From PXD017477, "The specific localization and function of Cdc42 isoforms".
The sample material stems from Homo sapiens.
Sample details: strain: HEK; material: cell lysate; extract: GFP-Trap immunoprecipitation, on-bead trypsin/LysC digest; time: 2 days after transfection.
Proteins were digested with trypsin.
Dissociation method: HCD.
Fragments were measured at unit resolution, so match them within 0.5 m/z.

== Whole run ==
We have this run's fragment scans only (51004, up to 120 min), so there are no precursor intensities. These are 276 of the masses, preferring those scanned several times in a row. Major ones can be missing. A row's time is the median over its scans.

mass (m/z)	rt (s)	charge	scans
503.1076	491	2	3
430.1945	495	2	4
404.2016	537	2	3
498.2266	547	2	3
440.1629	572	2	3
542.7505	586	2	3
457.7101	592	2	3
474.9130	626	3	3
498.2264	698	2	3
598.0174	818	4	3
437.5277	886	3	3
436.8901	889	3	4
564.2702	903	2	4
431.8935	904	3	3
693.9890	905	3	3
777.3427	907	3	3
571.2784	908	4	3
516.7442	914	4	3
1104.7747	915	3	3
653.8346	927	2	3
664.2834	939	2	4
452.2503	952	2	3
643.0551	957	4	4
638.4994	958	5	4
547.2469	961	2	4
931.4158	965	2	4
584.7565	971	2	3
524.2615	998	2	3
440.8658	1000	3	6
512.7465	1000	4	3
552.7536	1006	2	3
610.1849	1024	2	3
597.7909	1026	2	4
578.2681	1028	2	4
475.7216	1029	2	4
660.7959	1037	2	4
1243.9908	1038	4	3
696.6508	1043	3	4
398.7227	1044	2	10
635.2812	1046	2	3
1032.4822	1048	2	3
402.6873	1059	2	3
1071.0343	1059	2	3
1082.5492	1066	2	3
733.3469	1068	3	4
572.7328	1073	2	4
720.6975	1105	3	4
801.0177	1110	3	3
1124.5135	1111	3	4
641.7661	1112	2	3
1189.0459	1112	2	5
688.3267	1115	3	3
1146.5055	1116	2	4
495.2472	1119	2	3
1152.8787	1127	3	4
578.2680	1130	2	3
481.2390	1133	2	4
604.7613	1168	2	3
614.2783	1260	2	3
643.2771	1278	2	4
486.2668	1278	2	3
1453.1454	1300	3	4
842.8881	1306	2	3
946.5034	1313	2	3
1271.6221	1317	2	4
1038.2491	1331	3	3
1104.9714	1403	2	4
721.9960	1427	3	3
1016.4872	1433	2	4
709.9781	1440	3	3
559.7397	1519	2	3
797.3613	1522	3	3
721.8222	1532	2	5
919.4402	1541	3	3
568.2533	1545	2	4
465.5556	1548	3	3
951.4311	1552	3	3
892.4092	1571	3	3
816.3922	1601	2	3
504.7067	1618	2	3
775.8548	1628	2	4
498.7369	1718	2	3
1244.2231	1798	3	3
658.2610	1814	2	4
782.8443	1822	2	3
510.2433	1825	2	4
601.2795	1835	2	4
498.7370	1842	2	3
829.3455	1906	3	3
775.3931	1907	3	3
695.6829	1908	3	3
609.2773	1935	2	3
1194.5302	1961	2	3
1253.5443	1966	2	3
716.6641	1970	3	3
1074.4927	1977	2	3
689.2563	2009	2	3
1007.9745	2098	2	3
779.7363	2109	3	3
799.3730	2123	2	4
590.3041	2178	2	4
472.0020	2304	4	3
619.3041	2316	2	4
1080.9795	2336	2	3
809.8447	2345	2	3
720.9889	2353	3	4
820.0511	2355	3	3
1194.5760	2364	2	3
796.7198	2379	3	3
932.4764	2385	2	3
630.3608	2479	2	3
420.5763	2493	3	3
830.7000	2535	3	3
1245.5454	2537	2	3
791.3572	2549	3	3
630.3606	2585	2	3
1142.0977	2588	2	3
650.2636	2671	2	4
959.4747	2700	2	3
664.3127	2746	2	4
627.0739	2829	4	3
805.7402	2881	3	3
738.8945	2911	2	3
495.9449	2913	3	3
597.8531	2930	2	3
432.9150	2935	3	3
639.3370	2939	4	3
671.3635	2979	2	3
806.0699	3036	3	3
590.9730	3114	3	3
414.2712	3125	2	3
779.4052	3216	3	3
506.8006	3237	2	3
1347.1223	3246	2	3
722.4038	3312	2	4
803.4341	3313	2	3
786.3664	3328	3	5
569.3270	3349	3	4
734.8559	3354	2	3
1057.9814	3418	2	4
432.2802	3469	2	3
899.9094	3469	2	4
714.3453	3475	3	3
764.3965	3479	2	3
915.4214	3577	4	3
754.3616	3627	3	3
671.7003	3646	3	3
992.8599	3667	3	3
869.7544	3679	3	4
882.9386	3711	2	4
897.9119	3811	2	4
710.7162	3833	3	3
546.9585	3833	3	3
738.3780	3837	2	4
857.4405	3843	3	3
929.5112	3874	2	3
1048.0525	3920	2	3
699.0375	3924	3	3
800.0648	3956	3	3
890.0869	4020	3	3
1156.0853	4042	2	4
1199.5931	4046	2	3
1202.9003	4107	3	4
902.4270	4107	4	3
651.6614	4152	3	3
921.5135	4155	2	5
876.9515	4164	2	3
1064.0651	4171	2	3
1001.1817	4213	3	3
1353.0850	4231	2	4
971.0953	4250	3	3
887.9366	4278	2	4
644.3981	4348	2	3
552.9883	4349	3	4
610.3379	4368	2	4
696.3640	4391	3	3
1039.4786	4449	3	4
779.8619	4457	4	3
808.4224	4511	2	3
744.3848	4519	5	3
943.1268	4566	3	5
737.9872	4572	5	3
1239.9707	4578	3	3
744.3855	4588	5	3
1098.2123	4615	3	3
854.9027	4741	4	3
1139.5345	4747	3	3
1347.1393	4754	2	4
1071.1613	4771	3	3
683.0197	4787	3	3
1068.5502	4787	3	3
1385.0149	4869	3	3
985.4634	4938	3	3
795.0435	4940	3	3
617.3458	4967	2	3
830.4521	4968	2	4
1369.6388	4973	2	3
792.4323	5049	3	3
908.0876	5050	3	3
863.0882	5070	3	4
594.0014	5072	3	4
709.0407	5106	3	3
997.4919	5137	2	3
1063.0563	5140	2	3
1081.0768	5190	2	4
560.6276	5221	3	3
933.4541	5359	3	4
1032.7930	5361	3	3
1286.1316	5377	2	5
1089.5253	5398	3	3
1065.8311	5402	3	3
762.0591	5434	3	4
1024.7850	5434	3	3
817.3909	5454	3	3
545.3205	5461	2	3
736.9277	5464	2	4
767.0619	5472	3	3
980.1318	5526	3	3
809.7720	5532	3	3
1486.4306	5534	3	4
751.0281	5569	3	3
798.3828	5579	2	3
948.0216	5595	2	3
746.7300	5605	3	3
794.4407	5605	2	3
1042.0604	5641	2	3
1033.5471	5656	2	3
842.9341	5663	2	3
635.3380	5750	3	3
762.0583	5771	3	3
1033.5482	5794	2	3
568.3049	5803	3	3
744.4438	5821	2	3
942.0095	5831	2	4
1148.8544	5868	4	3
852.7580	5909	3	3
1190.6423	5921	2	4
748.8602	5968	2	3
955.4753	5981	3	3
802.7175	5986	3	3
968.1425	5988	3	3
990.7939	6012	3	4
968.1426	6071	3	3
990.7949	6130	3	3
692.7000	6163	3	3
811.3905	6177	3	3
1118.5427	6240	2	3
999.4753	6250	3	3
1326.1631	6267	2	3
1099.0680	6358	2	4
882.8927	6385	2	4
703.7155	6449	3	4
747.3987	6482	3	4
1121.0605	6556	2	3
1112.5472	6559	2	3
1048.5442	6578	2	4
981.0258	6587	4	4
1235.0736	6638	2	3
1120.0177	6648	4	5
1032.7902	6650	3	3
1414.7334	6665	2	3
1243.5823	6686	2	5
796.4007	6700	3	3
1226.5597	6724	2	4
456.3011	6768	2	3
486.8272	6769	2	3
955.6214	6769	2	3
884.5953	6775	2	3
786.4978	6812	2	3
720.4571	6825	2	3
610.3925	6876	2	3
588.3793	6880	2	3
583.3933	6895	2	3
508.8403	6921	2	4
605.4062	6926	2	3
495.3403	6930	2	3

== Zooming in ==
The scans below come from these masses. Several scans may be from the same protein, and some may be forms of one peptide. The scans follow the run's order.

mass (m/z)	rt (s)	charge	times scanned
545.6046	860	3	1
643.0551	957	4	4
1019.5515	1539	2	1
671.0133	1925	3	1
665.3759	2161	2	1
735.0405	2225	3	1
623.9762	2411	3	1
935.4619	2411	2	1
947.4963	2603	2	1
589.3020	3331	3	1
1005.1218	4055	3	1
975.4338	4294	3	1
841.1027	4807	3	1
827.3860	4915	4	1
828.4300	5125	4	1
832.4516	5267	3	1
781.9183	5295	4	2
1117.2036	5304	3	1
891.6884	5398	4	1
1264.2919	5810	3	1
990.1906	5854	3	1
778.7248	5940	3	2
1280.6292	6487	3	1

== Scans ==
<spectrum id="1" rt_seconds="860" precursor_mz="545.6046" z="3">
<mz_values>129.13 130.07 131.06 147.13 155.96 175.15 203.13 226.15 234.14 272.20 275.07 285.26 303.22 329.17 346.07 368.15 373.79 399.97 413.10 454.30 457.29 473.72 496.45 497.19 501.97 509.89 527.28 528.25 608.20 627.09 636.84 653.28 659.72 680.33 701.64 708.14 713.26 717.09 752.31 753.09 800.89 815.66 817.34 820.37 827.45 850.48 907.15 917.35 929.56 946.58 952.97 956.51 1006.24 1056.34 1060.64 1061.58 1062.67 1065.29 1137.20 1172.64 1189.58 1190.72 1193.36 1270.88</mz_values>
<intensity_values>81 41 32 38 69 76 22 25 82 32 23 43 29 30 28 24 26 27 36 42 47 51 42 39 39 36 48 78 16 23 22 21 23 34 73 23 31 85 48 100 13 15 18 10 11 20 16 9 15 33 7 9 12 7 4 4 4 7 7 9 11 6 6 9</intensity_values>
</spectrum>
Hits:
1. MADKENMKRPAESK	firm
Protein: Cytoskeleton-associated protein 2 (CKAP2, Q8WWK9)
Peak identities:
y1-H2O: 129.13
y1: 147.13
a2: 175.15
b2: 203.13
y2: 234.14
y3-NH3: 346.07
y8(2+): 473.72
b13(3+): 497.19
y13(3+): 501.97
b11(2+): 636.84
y11(2+): 659.72
b12(2+): 701.64
y12(2+): 717.09
y13(2+): 752.31
y7: 815.66
b7: 820.37
y8-NH3: 929.56
y8: 946.58
y9: 1060.64
y10-NH3: 1172.64
y10: 1189.58
y10 M+1: 1190.72

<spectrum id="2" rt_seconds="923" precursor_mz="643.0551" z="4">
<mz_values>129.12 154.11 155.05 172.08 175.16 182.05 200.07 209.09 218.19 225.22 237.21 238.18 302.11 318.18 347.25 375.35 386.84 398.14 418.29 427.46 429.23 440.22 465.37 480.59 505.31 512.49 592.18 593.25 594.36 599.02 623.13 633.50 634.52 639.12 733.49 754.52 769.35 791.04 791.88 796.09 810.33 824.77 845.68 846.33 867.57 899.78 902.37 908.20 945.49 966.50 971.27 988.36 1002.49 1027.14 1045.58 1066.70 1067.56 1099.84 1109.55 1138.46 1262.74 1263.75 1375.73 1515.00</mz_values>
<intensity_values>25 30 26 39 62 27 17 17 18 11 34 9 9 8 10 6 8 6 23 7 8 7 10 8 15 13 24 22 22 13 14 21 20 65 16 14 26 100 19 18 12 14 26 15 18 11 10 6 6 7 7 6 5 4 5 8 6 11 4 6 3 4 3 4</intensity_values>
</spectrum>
Hits: unknown

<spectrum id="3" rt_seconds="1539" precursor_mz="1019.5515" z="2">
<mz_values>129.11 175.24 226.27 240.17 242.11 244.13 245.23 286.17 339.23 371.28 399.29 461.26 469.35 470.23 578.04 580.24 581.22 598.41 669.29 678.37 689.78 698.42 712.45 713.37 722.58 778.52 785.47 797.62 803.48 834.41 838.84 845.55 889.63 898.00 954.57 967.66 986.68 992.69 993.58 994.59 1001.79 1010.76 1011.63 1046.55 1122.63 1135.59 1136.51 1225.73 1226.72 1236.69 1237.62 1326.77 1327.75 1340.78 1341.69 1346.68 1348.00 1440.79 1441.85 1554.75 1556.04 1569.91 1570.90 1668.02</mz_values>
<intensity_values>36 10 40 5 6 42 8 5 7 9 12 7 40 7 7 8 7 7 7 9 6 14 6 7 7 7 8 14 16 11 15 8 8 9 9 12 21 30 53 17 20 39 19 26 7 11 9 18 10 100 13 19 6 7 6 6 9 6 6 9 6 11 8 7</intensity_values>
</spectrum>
Hits:
1. IKELNNTCEPVVTQPKPK	good
Protein: Heat shock protein 105 kDa (HSPH1, Q92598)
Peak identities:
y1-H2O: 129.11
y2-H2O: 226.27
b2: 242.11
y2: 244.13
b3: 371.28
y4: 469.35
y4 M+1: 470.23
b5: 598.41
y6: 698.42
b6: 712.45
a7: 785.47
y7: 797.62
y15(2+) or b15(2+): 834.41
b16(2+): 898.00
y9: 993.58
y9 M+1: 994.59
precursor-H2O(2+): 1010.76
y10: 1122.63
y11: 1225.73
y11 M+1: 1226.72
y12: 1326.77
y12 M+1: 1327.75
b12: 1340.78
b12 M+1: 1341.69
y13: 1440.79
b13: 1441.85
y14: 1554.75
b14: 1569.91
b14 M+1: 1570.90
y15: 1668.02

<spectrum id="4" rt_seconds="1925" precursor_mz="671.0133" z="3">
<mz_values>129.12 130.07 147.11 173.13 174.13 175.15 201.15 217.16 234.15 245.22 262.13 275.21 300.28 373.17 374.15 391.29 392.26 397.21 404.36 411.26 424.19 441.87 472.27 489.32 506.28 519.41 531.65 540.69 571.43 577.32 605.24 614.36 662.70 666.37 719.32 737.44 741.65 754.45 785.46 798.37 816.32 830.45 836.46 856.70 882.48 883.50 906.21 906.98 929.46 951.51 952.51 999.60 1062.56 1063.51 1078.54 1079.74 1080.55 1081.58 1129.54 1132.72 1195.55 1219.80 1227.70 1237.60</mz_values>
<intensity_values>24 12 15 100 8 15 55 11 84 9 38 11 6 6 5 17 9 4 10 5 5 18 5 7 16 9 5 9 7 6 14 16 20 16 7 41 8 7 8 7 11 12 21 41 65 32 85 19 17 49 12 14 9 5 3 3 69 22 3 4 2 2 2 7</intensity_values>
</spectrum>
Hits:
1. TVVTEDFSHLPPEQQRK	firm
Protein: Cdc42-interacting protein 4 (TRIP10, Q15642)
Peak identities:
y1-H2O: 129.12
y1: 147.11
a2: 173.13
b2: 201.15
b3: 300.28
y7(2+): 441.87
y14(3+): 571.43
b12(2+): 662.70
y12(2+): 741.65
y6: 785.46
y14(2+): 856.70
y7: 882.48
y7 M+1: 883.50
y15(2+): 906.21
b10: 1129.54
y9: 1132.72
y10: 1219.80

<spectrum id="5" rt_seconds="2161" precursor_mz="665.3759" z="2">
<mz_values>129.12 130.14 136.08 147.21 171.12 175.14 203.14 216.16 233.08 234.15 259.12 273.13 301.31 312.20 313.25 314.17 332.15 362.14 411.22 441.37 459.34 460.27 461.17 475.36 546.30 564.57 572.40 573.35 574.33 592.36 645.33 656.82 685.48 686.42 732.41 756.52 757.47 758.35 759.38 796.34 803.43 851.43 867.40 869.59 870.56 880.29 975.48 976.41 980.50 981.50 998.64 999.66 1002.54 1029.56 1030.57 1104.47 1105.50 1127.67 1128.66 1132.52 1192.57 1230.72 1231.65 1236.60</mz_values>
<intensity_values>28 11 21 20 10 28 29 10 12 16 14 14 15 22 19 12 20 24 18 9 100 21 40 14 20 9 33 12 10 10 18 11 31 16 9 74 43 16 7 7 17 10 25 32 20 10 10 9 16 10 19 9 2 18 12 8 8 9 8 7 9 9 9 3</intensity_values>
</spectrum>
Hits:
1. VCEEIAIIPSKK	good
Protein: Small ribosomal subunit protein eS17 (RPS17, P08708)
Peak identities:
y1-H2O: 129.12
y1: 147.21
a2: 175.14
b2: 203.14
b3: 332.15
y3: 362.14
y4: 459.34
y4 M+1: 460.27
b4: 461.17
a5: 546.30
y10(2+): 564.57
y5: 572.40
y5 M+1: 573.35
b11(2+): 592.36
b6: 645.33
y6: 685.48
y6 M+1: 686.42
y7: 756.52
y7 M+1: 757.47
y8: 869.59
y8 M+1: 870.56
y9: 998.64
y9 M+1: 999.66
y10: 1127.67
y11: 1230.72

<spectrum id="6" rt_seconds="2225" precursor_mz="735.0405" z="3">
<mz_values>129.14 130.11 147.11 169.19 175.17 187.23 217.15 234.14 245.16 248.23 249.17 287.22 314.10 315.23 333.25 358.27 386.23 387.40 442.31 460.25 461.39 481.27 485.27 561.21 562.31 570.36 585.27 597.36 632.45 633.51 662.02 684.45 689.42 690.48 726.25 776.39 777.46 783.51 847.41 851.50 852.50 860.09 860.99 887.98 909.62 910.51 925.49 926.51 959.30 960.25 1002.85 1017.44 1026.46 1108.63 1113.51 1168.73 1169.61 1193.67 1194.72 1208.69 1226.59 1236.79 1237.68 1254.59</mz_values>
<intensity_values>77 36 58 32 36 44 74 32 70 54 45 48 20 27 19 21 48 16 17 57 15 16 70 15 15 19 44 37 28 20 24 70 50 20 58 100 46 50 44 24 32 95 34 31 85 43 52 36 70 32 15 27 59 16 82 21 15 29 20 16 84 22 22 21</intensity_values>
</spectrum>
Hits:
1. ASQVVFMSGKEITVEHPDTK	firm
Protein: Kinesin-like protein KIF14 (KIF14, Q15058)
Peak identities:
y1-H2O: 129.14
y1: 147.11
y2: 248.23
b3: 287.22
a4: 358.27
b4: 386.23
b4 M+1: 387.40
y4-H2O: 442.31
y4: 460.25
y4 M+1: 461.39
y13(3+): 481.27
b5: 485.27
y10(2+): 585.27
y5: 597.36
b6: 632.45
y6: 726.25
y15(2+): 860.09
y16(2+): 909.62
y8: 926.51
y17(2+): 959.30
b10-H2O: 1017.44
y10: 1168.73
y10 M+1: 1169.61

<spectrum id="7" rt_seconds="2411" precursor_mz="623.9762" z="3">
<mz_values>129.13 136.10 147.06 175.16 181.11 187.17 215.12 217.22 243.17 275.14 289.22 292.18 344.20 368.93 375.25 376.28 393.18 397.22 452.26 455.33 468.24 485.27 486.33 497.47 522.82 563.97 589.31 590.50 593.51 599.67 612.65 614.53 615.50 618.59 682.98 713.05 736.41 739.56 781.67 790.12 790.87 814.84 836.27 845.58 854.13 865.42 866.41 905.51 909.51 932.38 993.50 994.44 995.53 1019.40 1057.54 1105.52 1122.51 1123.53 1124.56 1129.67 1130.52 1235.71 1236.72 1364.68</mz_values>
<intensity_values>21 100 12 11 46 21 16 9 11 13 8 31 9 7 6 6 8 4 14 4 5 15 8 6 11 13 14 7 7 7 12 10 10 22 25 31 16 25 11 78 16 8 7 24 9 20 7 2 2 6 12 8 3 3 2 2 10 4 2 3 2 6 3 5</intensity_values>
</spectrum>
Hits:
1. YQTLELEKEFHYNR	firm
Protein: Homeobox protein Hox-B6 (HOXB6, P17509) (or a close relative)
Peak identities:
immonium Y: 136.10
y1: 175.16
b2-NH3: 275.14
y2: 289.22
b2: 292.18
b3: 393.18
y3: 452.26
y7(2+): 497.47
y4: 589.31
y9(2+): 618.59
y10(2+): 682.98
y5: 736.41
y11(2+): 739.56
y12(2+): 790.12
y13(2+): 854.13
y6: 865.42
y6 M+1: 866.41
y7: 993.50
y7 M+1: 994.44
y8-NH3: 1105.52
y8: 1122.51
y8 M+1: 1123.53
y9: 1235.71
y9 M+1: 1236.72
y10: 1364.68

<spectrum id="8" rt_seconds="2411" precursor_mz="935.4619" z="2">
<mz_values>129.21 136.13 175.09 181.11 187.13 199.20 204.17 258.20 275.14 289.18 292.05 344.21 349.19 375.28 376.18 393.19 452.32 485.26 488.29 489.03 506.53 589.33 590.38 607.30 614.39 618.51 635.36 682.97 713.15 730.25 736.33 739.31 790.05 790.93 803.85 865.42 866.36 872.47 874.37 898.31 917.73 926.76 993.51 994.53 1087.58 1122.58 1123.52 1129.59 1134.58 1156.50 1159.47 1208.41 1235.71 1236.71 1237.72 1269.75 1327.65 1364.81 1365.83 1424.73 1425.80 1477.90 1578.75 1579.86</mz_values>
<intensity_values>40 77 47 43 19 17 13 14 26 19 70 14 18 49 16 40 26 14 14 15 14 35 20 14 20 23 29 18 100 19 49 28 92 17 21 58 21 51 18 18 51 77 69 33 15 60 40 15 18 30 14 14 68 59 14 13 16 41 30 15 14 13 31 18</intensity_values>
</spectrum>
Same neutral mass as scan 7, in a different charge state and at about the same time. Shared peaks include that scan's y7, y8, y9, y9(2+), y10, y10(2+), y11(2+) and y12(2+).
Hits:
1. YQTLELEKEFHYNR	firm
Protein: Homeobox protein Hox-B6 (HOXB6, P17509) (or a close relative)
Peak identities:
y1: 175.09
b2-NH3: 275.14
y2: 289.18
b2: 292.05
b3-H2O: 375.28
b3: 393.19
y3: 452.32
b4-H2O: 488.29
y4: 589.33
a5: 607.30
y9(2+): 618.51
b5: 635.36
y10(2+): 682.97
b6-H2O or y11-H2O(2+): 730.25
y5: 736.33
y11(2+): 739.31
y12(2+): 790.05
y6: 865.42
y6 M+1: 866.36
precursor-H2O(2+): 926.76
y7: 993.51
y7 M+1: 994.53
y8: 1122.58
y8 M+1: 1123.52
b9: 1134.58
y9: 1235.71
y9 M+1: 1236.71
y10: 1364.81
y10 M+1: 1365.83
y11: 1477.90
y12: 1578.75
y12 M+1: 1579.86

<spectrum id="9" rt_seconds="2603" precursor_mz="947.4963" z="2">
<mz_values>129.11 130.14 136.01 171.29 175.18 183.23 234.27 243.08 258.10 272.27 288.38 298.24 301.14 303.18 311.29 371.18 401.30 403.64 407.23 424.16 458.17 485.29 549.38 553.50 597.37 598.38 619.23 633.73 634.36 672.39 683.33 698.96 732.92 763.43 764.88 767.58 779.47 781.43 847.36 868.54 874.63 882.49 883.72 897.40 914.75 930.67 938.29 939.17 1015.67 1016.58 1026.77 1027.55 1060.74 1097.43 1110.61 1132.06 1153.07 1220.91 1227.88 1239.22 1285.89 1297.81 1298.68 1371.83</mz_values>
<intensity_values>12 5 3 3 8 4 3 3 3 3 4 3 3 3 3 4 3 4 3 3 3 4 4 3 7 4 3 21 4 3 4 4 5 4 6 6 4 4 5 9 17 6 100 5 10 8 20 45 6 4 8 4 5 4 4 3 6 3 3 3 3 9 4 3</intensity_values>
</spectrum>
Hits:
1. GIISAADRLEAAEMYRK	firm
Protein: Uridine 5'-monophosphate synthase (UMPS, P11172)
Peak identities:
y1-H2O: 129.11
b2: 171.29
y2: 303.18
b4: 371.18
a6: 485.29
y4: 597.37
y10(2+): 633.73
b8-NH3: 767.58
y6-H2O: 779.47
y7: 868.54
b16(2+): 874.63
precursor-H2O(2+): 938.29
b10: 1026.77
y9: 1110.61
b13: 1297.81
b13 M+1: 1298.68

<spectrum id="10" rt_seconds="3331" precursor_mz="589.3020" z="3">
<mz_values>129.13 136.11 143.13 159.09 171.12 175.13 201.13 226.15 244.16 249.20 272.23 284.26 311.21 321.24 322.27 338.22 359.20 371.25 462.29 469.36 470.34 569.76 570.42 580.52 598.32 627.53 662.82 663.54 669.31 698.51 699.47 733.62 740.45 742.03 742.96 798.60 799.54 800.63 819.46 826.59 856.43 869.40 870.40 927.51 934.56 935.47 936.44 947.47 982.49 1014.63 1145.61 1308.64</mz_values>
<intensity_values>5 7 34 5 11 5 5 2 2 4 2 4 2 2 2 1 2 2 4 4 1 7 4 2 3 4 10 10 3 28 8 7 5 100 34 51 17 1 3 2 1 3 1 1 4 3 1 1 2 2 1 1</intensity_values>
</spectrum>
Relative to scan 9, this peptide measures about 128.09 Da lighter. The peaks in common include scan 9's b2 and b4. Shifted by that mass, divided by the ion's charge: scan 9's y2 to 175.13 (y1 here), y4 to 469.36 (y3 here), y7 to 740.45 (y6 here), y9 to 982.49 (y8 here), y10(2+) to 569.76 (y9(2+) here).
Hits:
1. GIISAADRLEAAEMYR	firm
Protein: Uridine 5'-monophosphate synthase (UMPS, P11172)
Peak identities:
immonium Y: 136.11
a2: 143.13
b2: 171.12
y1: 175.13
b3: 284.26
y2: 338.22
b4: 371.25
y3: 469.36
y3 M+1: 470.34
y9(2+): 569.76
y4: 598.32
y10(2+): 627.53
y11(2+): 662.82
y5: 669.31
y12(2+): 698.51
y6: 740.45
y13(2+): 742.03
y14(2+): 798.60
y7: 869.40
y7 M+1: 870.40
y8: 982.49

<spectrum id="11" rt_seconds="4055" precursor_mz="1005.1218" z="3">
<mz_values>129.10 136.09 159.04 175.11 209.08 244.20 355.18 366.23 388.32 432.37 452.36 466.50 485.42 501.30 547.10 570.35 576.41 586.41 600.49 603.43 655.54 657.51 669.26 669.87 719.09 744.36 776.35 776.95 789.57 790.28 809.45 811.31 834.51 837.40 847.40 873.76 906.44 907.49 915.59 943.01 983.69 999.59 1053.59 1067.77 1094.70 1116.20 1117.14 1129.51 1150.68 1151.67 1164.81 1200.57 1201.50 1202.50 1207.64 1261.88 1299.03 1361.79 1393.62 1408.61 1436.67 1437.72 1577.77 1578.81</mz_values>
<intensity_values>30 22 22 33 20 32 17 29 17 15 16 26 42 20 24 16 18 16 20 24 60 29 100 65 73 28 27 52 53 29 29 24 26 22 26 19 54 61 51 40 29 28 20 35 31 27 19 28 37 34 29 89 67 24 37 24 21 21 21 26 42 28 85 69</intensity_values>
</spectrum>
Hits:
1. SREYWDYEAHVPSWGNQDDYQLVR	good
Protein: Casein kinase II subunit alpha' (CSNK2A2, P19784)
Peak identities:
immonium Y: 136.09
immonium W: 159.04
y1: 175.11
b2: 244.20
b3-H2O: 355.18
b10(2+): 669.26
b11(2+): 719.09
y6-NH3: 776.35
y13(2+): 789.57
a6: 809.45
b13(2+): 811.31
b6: 837.40
y15(2+): 907.49
y16(2+): 943.01
b17(2+): 1053.59
b8: 1129.51
y9: 1150.68
y9 M+1: 1151.67
b9: 1200.57
b9 M+1: 1201.50
y10: 1207.64
b22-H2O(2+): 1361.79
y11: 1393.62
b11: 1436.67
b11 M+1: 1437.72
y13: 1577.77
y13 M+1: 1578.81

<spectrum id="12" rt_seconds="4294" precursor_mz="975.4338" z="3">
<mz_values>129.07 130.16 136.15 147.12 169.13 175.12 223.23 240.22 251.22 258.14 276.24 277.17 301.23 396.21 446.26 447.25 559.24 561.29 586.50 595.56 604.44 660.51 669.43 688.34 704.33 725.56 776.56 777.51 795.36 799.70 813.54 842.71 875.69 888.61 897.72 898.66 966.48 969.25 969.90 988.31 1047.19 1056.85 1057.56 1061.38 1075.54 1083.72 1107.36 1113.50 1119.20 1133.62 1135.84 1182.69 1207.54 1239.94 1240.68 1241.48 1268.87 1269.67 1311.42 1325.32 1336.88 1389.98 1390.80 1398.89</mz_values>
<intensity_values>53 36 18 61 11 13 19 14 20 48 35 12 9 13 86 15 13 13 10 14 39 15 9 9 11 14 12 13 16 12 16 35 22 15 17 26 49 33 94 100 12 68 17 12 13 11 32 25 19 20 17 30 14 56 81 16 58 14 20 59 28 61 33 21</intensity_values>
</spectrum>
Hits: unassigned

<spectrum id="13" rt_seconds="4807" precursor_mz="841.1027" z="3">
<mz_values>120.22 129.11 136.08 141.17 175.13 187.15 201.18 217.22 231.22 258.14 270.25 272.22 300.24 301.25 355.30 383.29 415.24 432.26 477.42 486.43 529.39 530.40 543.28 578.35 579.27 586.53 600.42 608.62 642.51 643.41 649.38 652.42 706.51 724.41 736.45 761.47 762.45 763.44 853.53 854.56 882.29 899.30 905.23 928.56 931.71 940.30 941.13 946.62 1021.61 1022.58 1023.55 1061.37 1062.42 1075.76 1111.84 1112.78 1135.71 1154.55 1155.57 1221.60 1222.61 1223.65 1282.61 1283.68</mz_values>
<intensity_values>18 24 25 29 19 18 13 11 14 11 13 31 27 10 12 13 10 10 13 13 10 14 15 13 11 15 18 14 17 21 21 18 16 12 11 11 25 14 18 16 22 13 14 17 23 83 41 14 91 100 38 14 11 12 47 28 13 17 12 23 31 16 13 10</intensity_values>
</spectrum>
Hits:
1. LWTEIPTAITIKDYDSNLNASR	good
Protein: Inositol 1,4,5-trisphosphate-gated calcium channel ITPR3 (ITPR3, Q14573)
Peak identities:
immonium Y: 136.08
y1: 175.13
a2: 272.22
b2: 300.24
b3-H2O: 383.29
b4: 530.40
y5-NH3: 543.28
b5: 643.41
y7: 761.47
y17(2+): 940.30
y9-H2O: 1021.61
y9-NH3: 1022.58
y9-NH3 M+1: 1023.55
y19(2+): 1061.37
y20(2+): 1111.84
y10: 1154.55
y10 M+1: 1155.57
y11: 1282.61
y11 M+1: 1283.68

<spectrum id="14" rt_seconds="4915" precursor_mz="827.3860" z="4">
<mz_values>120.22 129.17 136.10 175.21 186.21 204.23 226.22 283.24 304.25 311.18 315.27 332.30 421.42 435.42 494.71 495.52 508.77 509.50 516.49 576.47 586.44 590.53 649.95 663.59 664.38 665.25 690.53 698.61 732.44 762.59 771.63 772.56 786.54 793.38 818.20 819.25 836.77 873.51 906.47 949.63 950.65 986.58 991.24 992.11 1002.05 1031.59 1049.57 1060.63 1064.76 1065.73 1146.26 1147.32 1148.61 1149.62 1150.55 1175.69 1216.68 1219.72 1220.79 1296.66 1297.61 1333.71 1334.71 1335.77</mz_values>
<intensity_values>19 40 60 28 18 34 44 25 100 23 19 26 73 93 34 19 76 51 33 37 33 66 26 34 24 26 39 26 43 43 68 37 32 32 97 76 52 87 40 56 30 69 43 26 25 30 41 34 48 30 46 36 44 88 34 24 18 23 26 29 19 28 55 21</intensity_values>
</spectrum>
Hits:
1. FNRDQAHFYFSQMPQIFDKLQDMDER	firm
Protein: Cdc42-interacting protein 4 (TRIP10, Q15642)
Peak identities:
immonium F: 120.22
immonium Y: 136.10
y1: 175.21
y2: 304.25
b7(2+): 435.42
b8(2+): 508.77
b9(2+): 590.53
y5: 665.25
b11-H2O(2+): 698.61
b6: 732.44
b12(2+): 771.63
y6: 793.38
y13(2+): 818.20
b13(2+): 836.77
y7: 906.47
b15(2+): 949.63
y16(2+): 991.24
b24(3+): 1002.05
y17(2+): 1064.76
y18(2+): 1146.26
y9: 1149.62
y9 M+1: 1150.55
y19(2+): 1219.72
y10: 1296.66
y10 M+1: 1297.61

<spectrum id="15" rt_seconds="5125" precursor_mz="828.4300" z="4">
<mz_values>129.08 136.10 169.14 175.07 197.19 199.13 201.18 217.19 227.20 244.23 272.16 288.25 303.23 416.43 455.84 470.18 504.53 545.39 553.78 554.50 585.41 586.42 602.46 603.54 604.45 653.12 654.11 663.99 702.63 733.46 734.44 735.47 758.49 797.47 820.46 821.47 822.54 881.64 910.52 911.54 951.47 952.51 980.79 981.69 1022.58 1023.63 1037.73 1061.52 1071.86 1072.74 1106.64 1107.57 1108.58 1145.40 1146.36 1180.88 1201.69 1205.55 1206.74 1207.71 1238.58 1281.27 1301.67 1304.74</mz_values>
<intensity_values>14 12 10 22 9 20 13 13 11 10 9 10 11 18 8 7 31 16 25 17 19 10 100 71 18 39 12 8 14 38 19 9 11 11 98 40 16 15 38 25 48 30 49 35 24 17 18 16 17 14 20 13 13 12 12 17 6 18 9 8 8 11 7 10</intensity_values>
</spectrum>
Hits:
1. LLDKDPDLPVVVVANKQDLSEAMSMGELQR	firm
Protein: ADP-ribosylation factor-like protein 10 (ARL10, Q8N8L6)
Peak identities:
y1: 175.07
b2: 227.20
y2: 303.23
y3: 416.43
b8(2+): 455.84
b4: 470.18
b9(2+): 504.53
y4: 545.39
b10(2+): 553.78
b5: 585.41
y5: 602.46
b12(2+): 653.12
b13(2+): 702.63
y6: 733.46
y6 M+1: 734.44
b7: 797.47
y7: 820.46
y7 M+1: 821.47
b8: 910.52
b8 M+1: 911.54
y8: 951.47
y8 M+1: 952.51
b18(2+): 980.79
y9: 1022.58
y9 M+1: 1023.63
b20-H2O(2+): 1071.86
b10: 1106.64
b10 M+1: 1107.57
b21(2+): 1145.40
b22(2+): 1180.88
y11: 1238.58
b12: 1304.74

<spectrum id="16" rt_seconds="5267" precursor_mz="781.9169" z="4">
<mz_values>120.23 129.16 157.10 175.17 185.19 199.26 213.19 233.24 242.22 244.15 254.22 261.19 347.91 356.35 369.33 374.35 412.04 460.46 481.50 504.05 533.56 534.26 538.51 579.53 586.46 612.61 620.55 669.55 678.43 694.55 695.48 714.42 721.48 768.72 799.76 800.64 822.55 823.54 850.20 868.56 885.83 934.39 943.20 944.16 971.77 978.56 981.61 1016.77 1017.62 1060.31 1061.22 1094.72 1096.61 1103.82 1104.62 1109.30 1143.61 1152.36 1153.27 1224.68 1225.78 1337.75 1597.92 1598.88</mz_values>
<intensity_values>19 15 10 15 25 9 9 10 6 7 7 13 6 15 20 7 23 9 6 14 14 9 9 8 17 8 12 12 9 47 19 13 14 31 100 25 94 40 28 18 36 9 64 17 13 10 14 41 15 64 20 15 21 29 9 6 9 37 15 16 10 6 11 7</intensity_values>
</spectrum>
Hits:
1. VIRPLDQPSSFDATPYIKDLFTCTIKR	good
Protein: Cullin-associated NEDD8-dissociated protein 1 (CAND1, Q86VP6)
Peak identities:
immonium F: 120.23
y1-H2O: 157.10
y1: 175.17
a2 or b3(2+): 185.19
b2: 213.19
b6(2+): 347.91
b3: 369.33
b7(2+): 412.04
b8(2+): 460.46
b9(2+): 504.05
y13(3+): 533.56
b5: 579.53
y5: 620.55
y11(2+) or b12-H2O(2+): 669.55
b12(2+) or y17(3+): 678.43
b6: 694.55
b6 M+1: 695.48
y6: 721.48
y20(3+): 768.72
y13(2+): 799.76
b7: 822.55
b7 M+1: 823.54
y14(2+): 850.20
y7: 868.56
y15(2+): 885.83
y16(2+): 943.20
y25(3+): 971.77
y8: 981.61
y17(2+): 1016.77
y18(2+): 1060.31
y19-H2O(2+): 1094.72
y9: 1096.61
y19(2+): 1103.82
y20(2+): 1152.36
y10: 1224.68
y10 M+1: 1225.78
y13: 1597.92
y13 M+1: 1598.88

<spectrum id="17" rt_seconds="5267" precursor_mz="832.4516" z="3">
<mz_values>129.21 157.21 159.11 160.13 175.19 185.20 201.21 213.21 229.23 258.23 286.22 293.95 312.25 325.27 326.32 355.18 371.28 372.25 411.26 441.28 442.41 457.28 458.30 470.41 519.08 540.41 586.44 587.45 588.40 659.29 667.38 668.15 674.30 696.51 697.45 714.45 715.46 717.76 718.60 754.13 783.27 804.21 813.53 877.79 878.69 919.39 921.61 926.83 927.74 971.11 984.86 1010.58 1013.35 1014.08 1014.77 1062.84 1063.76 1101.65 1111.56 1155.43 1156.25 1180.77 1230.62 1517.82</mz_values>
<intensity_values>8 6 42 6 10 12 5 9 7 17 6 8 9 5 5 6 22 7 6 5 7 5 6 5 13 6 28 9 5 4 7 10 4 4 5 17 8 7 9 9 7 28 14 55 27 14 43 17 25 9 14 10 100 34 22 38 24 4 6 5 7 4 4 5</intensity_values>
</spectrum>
Hits:
1. LAWVGDVFTATPAEPRPLTSPLR via the M+1 peak	fair
Protein: Protein PRRC2A (PRRC2A, P48634), if the peptide is right
Peak identities:
immonium W: 159.11
y1: 175.19
b2: 185.20
b3: 371.28
b3 M+1: 372.25
a4: 442.41
y9(2+): 519.08
y12(2+): 667.38
y15(2+): 804.21
y16(2+): 877.79
y8-H2O: 921.61
y17(2+): 926.83
y18(2+): 984.86
y19(2+): 1013.35
y20(2+): 1062.84

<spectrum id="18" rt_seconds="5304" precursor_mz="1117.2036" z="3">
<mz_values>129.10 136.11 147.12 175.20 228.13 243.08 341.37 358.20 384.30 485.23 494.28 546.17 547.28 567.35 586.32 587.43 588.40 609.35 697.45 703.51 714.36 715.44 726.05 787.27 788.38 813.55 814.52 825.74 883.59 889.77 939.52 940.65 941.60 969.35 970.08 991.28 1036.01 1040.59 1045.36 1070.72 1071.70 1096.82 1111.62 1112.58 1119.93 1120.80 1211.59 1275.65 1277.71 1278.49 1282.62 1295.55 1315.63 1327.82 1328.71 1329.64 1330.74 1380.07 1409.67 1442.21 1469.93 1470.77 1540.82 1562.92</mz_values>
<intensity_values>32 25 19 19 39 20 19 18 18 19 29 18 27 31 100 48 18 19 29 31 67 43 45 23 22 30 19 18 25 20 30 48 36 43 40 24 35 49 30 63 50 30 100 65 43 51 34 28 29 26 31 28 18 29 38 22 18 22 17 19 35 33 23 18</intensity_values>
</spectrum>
Hits:
1. AGVLAGHDNRVSCLGVTDDGMAVATGSWDSFLK	good
Protein: Guanine nucleotide-binding protein G(I)/G(S)/G(T) subunit beta-1 (GNB1, P62873) (or a close relative)
Peak identities:
b2: 129.10
y1: 147.12
b3: 228.13
b4: 341.37
a5: 384.30
y4: 494.28
b11(2+): 546.17
y5: 609.35
b14(2+): 697.45
b22(3+): 714.36
b15(2+): 726.05
b18(2+): 883.59
y8: 939.52
b20(2+): 969.35
y9: 1040.59
b22(2+): 1070.72
y10: 1111.62
y10 M+1: 1112.58
b23(2+): 1119.93
y28(2+): 1469.93

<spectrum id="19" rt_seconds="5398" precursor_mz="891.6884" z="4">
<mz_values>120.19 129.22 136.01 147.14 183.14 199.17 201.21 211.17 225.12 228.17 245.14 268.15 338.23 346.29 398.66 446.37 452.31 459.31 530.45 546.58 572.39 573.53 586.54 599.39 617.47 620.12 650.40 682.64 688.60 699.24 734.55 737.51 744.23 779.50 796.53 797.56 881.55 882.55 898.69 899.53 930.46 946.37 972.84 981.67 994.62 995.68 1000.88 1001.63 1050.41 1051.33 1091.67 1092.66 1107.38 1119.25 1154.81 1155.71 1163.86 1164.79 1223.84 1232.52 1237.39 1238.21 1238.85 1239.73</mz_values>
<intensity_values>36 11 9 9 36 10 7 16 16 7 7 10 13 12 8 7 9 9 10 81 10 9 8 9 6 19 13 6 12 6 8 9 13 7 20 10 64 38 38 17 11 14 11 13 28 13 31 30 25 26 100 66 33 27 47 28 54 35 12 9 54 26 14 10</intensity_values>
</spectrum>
Hits:
1. SHLNFSMLESPALHCQPSTSSAFPIGSSGFSLVK	good
Protein: Nuclear pore complex protein Nup153 (NUP153, P49790)
Peak identities:
immonium F: 120.19
y1-H2O: 129.22
y1: 147.14
b2: 225.12
y2-H2O: 228.17
b3: 338.23
y4: 446.37
b4: 452.31
b9(2+): 530.45
y11(2+): 546.58
b5: 599.39
y12(2+): 620.12
y6: 650.40
y14(2+): 699.24
y7: 737.51
y9: 881.55
y9 M+1: 882.55
b16(2+): 898.69
b8: 930.46
b18-H2O(2+): 981.67
y10: 994.62
y10 M+1: 995.68
y20(2+): 1000.88
y11: 1091.67
y11 M+1: 1092.66
b21-H2O(2+): 1119.25
b22-H2O(2+): 1154.81
b22(2+): 1163.86
b23(2+): 1237.39
y12: 1238.85
y12 M+1: 1239.73

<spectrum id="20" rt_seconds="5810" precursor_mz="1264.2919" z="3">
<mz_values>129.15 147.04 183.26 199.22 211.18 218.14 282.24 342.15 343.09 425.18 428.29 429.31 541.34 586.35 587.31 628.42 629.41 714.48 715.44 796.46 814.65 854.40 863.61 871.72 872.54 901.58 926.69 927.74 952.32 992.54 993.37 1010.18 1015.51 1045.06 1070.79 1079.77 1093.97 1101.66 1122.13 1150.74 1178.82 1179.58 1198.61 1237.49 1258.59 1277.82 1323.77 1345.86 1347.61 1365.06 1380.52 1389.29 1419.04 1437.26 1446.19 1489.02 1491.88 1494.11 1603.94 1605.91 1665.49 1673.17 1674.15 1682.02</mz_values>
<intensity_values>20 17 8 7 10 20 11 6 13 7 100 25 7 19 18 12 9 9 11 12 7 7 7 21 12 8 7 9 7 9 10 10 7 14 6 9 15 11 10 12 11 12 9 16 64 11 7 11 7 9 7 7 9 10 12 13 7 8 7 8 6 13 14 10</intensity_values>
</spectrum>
Hits:
1. LLDNMAEFFRPTEQDLQHGN[Deamidated]SMNSLSSVSLPLAK	tentative
2. LLDNMAEFFRPTEQDLQHGNSMN[Deamidated]SLSSVSLPLAK	speculative
3. LLDNMAEFFRPTEQDLQ[Deamidated]HGNSMNSLSSVSLPLAK	speculative
Too few site-determining ions to place the modification firmly.
Protein: Peroxisomal biogenesis factor 3 (PEX3, P56589)
Peak identities, taking the likeliest candidate:
y1-H2O: 129.15
y1: 147.04
a2: 199.22
y2: 218.14
b3: 342.15
y4: 428.29
y4 M+1: 429.31
y5: 541.34
y6: 628.42
y8-H2O: 796.46
y8: 814.65
y9: 901.58
y19(2+): 992.54
b26(3+): 993.37
b18(2+): 1093.97
y11: 1101.66
b19(2+) or b30(3+): 1122.13
y31(3+): 1150.74
y22(2+): 1178.82
b20(2+): 1179.58
y12-NH3: 1198.61
b10: 1237.49
precursor-H2O(3+): 1258.59
y24(2+): 1277.82
b23(2+): 1345.86
b24(2+): 1389.29
b26(2+): 1489.02
y16: 1605.91

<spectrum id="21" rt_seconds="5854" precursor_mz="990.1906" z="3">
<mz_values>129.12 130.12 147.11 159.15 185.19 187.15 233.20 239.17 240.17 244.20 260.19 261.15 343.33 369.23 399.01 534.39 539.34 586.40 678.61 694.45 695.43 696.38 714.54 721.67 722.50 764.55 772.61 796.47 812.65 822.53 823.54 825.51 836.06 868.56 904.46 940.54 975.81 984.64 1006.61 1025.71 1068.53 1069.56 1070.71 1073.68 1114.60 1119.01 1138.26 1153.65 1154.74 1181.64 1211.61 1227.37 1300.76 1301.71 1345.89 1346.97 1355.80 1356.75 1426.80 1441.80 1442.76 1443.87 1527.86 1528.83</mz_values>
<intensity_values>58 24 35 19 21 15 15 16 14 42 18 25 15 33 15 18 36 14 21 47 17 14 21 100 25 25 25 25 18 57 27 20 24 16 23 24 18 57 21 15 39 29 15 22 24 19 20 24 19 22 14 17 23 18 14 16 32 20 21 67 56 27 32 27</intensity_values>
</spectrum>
Against scan 16, the neutral mass is about 156.09 Da lighter. Recurring here: that scan's b3, b6 and b7. Shifted by that mass, divided by the ion's charge: that scan's y8 to 825.51 (y7 here), y9 to 940.54 (y8 here), y10 to 1068.53 (y9 here), y13 to 1441.80 (y12 here), y13(2+) to 721.67 (y12(2+) here).
Hits:
1. VIRPLDQPSSFDATPYIKDLFTCTIK	good
Protein: Cullin-associated NEDD8-dissociated protein 1 (CAND1, Q86VP6)
Peak identities:
y1-H2O: 129.12
y1: 147.11
a2 or b3(2+): 185.19
y2: 260.19
y3-H2O: 343.33
b3: 369.23
b12(2+): 678.61
b6: 694.45
b6 M+1: 695.43
y12(2+): 721.67
b14(2+): 764.55
b7: 822.53
b7 M+1: 823.54
y7: 825.51
b22(3+): 836.06
y8: 940.54
b9: 1006.61
y18(2+): 1025.71
y9: 1068.53
y9 M+1: 1069.56
y20(2+): 1138.26
y10: 1181.64
y23(2+): 1300.76
b13: 1426.80
y12: 1441.80
y12 M+1: 1442.76
b14: 1527.86
b14 M+1: 1528.83

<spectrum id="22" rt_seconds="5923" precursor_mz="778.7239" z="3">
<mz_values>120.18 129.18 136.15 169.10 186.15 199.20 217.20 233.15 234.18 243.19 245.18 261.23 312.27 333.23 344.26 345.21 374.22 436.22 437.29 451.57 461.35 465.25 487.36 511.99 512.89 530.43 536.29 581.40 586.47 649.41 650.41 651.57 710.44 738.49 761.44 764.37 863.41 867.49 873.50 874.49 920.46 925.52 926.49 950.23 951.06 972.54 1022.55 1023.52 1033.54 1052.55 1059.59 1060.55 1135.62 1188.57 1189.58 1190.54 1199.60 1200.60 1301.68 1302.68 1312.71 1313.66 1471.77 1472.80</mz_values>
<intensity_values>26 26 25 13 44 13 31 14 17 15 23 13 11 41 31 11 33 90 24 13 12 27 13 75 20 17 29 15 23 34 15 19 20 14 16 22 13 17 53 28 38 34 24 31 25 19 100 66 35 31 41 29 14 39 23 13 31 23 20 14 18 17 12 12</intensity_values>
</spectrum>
Hits:
1. ANFIEADKYFLPFELACQSK	good
Protein: Brefeldin A-inhibited guanine nucleotide-exchange protein 2 (ARFGEF2, Q9Y6D5)
Peak identities:
immonium F: 120.18
y1-H2O: 129.18
immonium Y: 136.15
b2-NH3: 169.10
b2: 186.15
y2-NH3: 217.20
y4(2+): 233.15
y2: 234.18
b3: 333.23
y3-H2O: 344.26
y4: 465.25
y9(2+): 511.99
y5: 536.29
y6: 649.41
y6 M+1: 650.41
b7: 761.44
y8: 925.52
y8 M+1: 926.49
y9: 1022.55
y9 M+1: 1023.52
b9: 1052.55
y10: 1135.62
b10: 1199.60
b10 M+1: 1200.60
b11: 1312.71
b11 M+1: 1313.66

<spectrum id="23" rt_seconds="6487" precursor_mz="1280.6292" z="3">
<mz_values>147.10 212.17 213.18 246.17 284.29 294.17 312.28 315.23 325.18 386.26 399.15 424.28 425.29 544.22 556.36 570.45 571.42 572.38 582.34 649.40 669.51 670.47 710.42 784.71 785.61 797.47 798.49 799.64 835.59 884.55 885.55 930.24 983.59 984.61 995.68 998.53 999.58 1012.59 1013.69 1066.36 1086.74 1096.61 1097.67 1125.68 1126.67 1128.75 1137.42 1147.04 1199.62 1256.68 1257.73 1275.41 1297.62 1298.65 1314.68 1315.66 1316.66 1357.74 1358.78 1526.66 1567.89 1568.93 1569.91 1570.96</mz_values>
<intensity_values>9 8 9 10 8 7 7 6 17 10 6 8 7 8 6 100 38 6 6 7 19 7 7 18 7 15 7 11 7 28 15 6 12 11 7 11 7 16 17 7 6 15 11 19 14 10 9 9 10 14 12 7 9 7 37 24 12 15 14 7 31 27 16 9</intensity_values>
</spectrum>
Hits:
1. QTRPVQSWLCDPDAMEQGETPLTMLQSQVPNIVK	good
Protein: Cullin-associated NEDD8-dissociated protein 1 (CAND1, Q86VP6)
Peak identities:
y1: 147.10
b2-H2O: 212.17
b2-NH3: 213.18
y2: 246.17
b3: 386.26
y5: 570.45
y5 M+1: 571.42
b5: 582.34
y6: 669.51
y6 M+1: 670.47
b6: 710.42
y14(2+): 784.71
y7 or b7: 797.47
b14(2+): 799.64
y8: 884.55
y8 M+1: 885.55
b8: 983.59
y9-NH3: 995.68
y9: 1012.59
b19(2+): 1086.74
b9: 1096.61
b9 M+1: 1097.67
y10: 1125.68
y10 M+1: 1126.67
b20(2+): 1137.42
b10: 1199.62
y11: 1256.68
y11 M+1: 1257.73
b11-NH3: 1297.62
b11-NH3 M+1: 1298.65
b11: 1314.68
b11 M+1: 1315.66
y12: 1357.74
y12 M+1: 1358.78
b13: 1526.66
y14: 1567.89
y14 M+1: 1568.93

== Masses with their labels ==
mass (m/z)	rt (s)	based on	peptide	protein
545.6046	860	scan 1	MADKENMKRPAESK	CKAP2
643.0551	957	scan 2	unknown	-
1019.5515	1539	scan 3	IKELNNTCEPVVTQPKPK	HSPH1
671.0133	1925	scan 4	TVVTEDFSHLPPEQQRK	TRIP10
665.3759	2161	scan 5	VCEEIAIIPSKK	RPS17
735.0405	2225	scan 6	ASQVVFMSGKEITVEHPDTK	KIF14
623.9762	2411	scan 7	YQTLELEKEFHYNR	HOXB6 (or a close relative)
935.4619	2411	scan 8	YQTLELEKEFHYNR	HOXB6 (or a close relative)
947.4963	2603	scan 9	GIISAADRLEAAEMYRK	UMPS
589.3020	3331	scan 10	GIISAADRLEAAEMYR	UMPS
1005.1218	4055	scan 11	SREYWDYEAHVPSWGNQDDYQLVR	CSNK2A2
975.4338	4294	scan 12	unknown	-
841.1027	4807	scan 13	LWTEIPTAITIKDYDSNLNASR	ITPR3
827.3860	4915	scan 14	FNRDQAHFYFSQMPQIFDKLQDMDER	TRIP10
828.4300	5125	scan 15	LLDKDPDLPVVVVANKQDLSEAMSMGELQR	ARL10
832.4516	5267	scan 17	LAWVGDVFTATPAEPRPLTSPLR via the M+1 peak (uncertain)	PRRC2A, if the peptide is right
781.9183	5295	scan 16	VIRPLDQPSSFDATPYIKDLFTCTIKR	CAND1
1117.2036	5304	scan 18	AGVLAGHDNRVSCLGVTDDGMAVATGSWDSFLK	GNB1 (or a close relative)
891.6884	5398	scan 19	SHLNFSMLESPALHCQPSTSSAFPIGSSGFSLVK	NUP153
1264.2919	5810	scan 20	LLDNMAEFFRPTEQDLQHGN[Deamidated]SMNSLSSVSLPLAK (site uncertain)	PEX3
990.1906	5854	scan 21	VIRPLDQPSSFDATPYIKDLFTCTIK	CAND1
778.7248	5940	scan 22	ANFIEADKYFLPFELACQSK	ARFGEF2
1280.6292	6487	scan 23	QTRPVQSWLCDPDAMEQGETPLTMLQSQVPNIVK	CAND1

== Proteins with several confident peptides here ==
- Scans 4 and 14: 2 peptides of Cdc42-interacting protein 4 (TRIP10, Q15642). These scans cover residues 197-222 and 385-401 of its 601 residues.
- Scans 9 and 10: 2 peptides of Uridine 5'-monophosphate synthase (UMPS, P11172). These scans cover residues 452-468 of its 480 residues.
- Scans 16, 21 and 23: 3 peptides of Cullin-associated NEDD8-dissociated protein 1 (CAND1, Q86VP6). These scans cover residues 404-437 and 549-575 of its 1230 residues.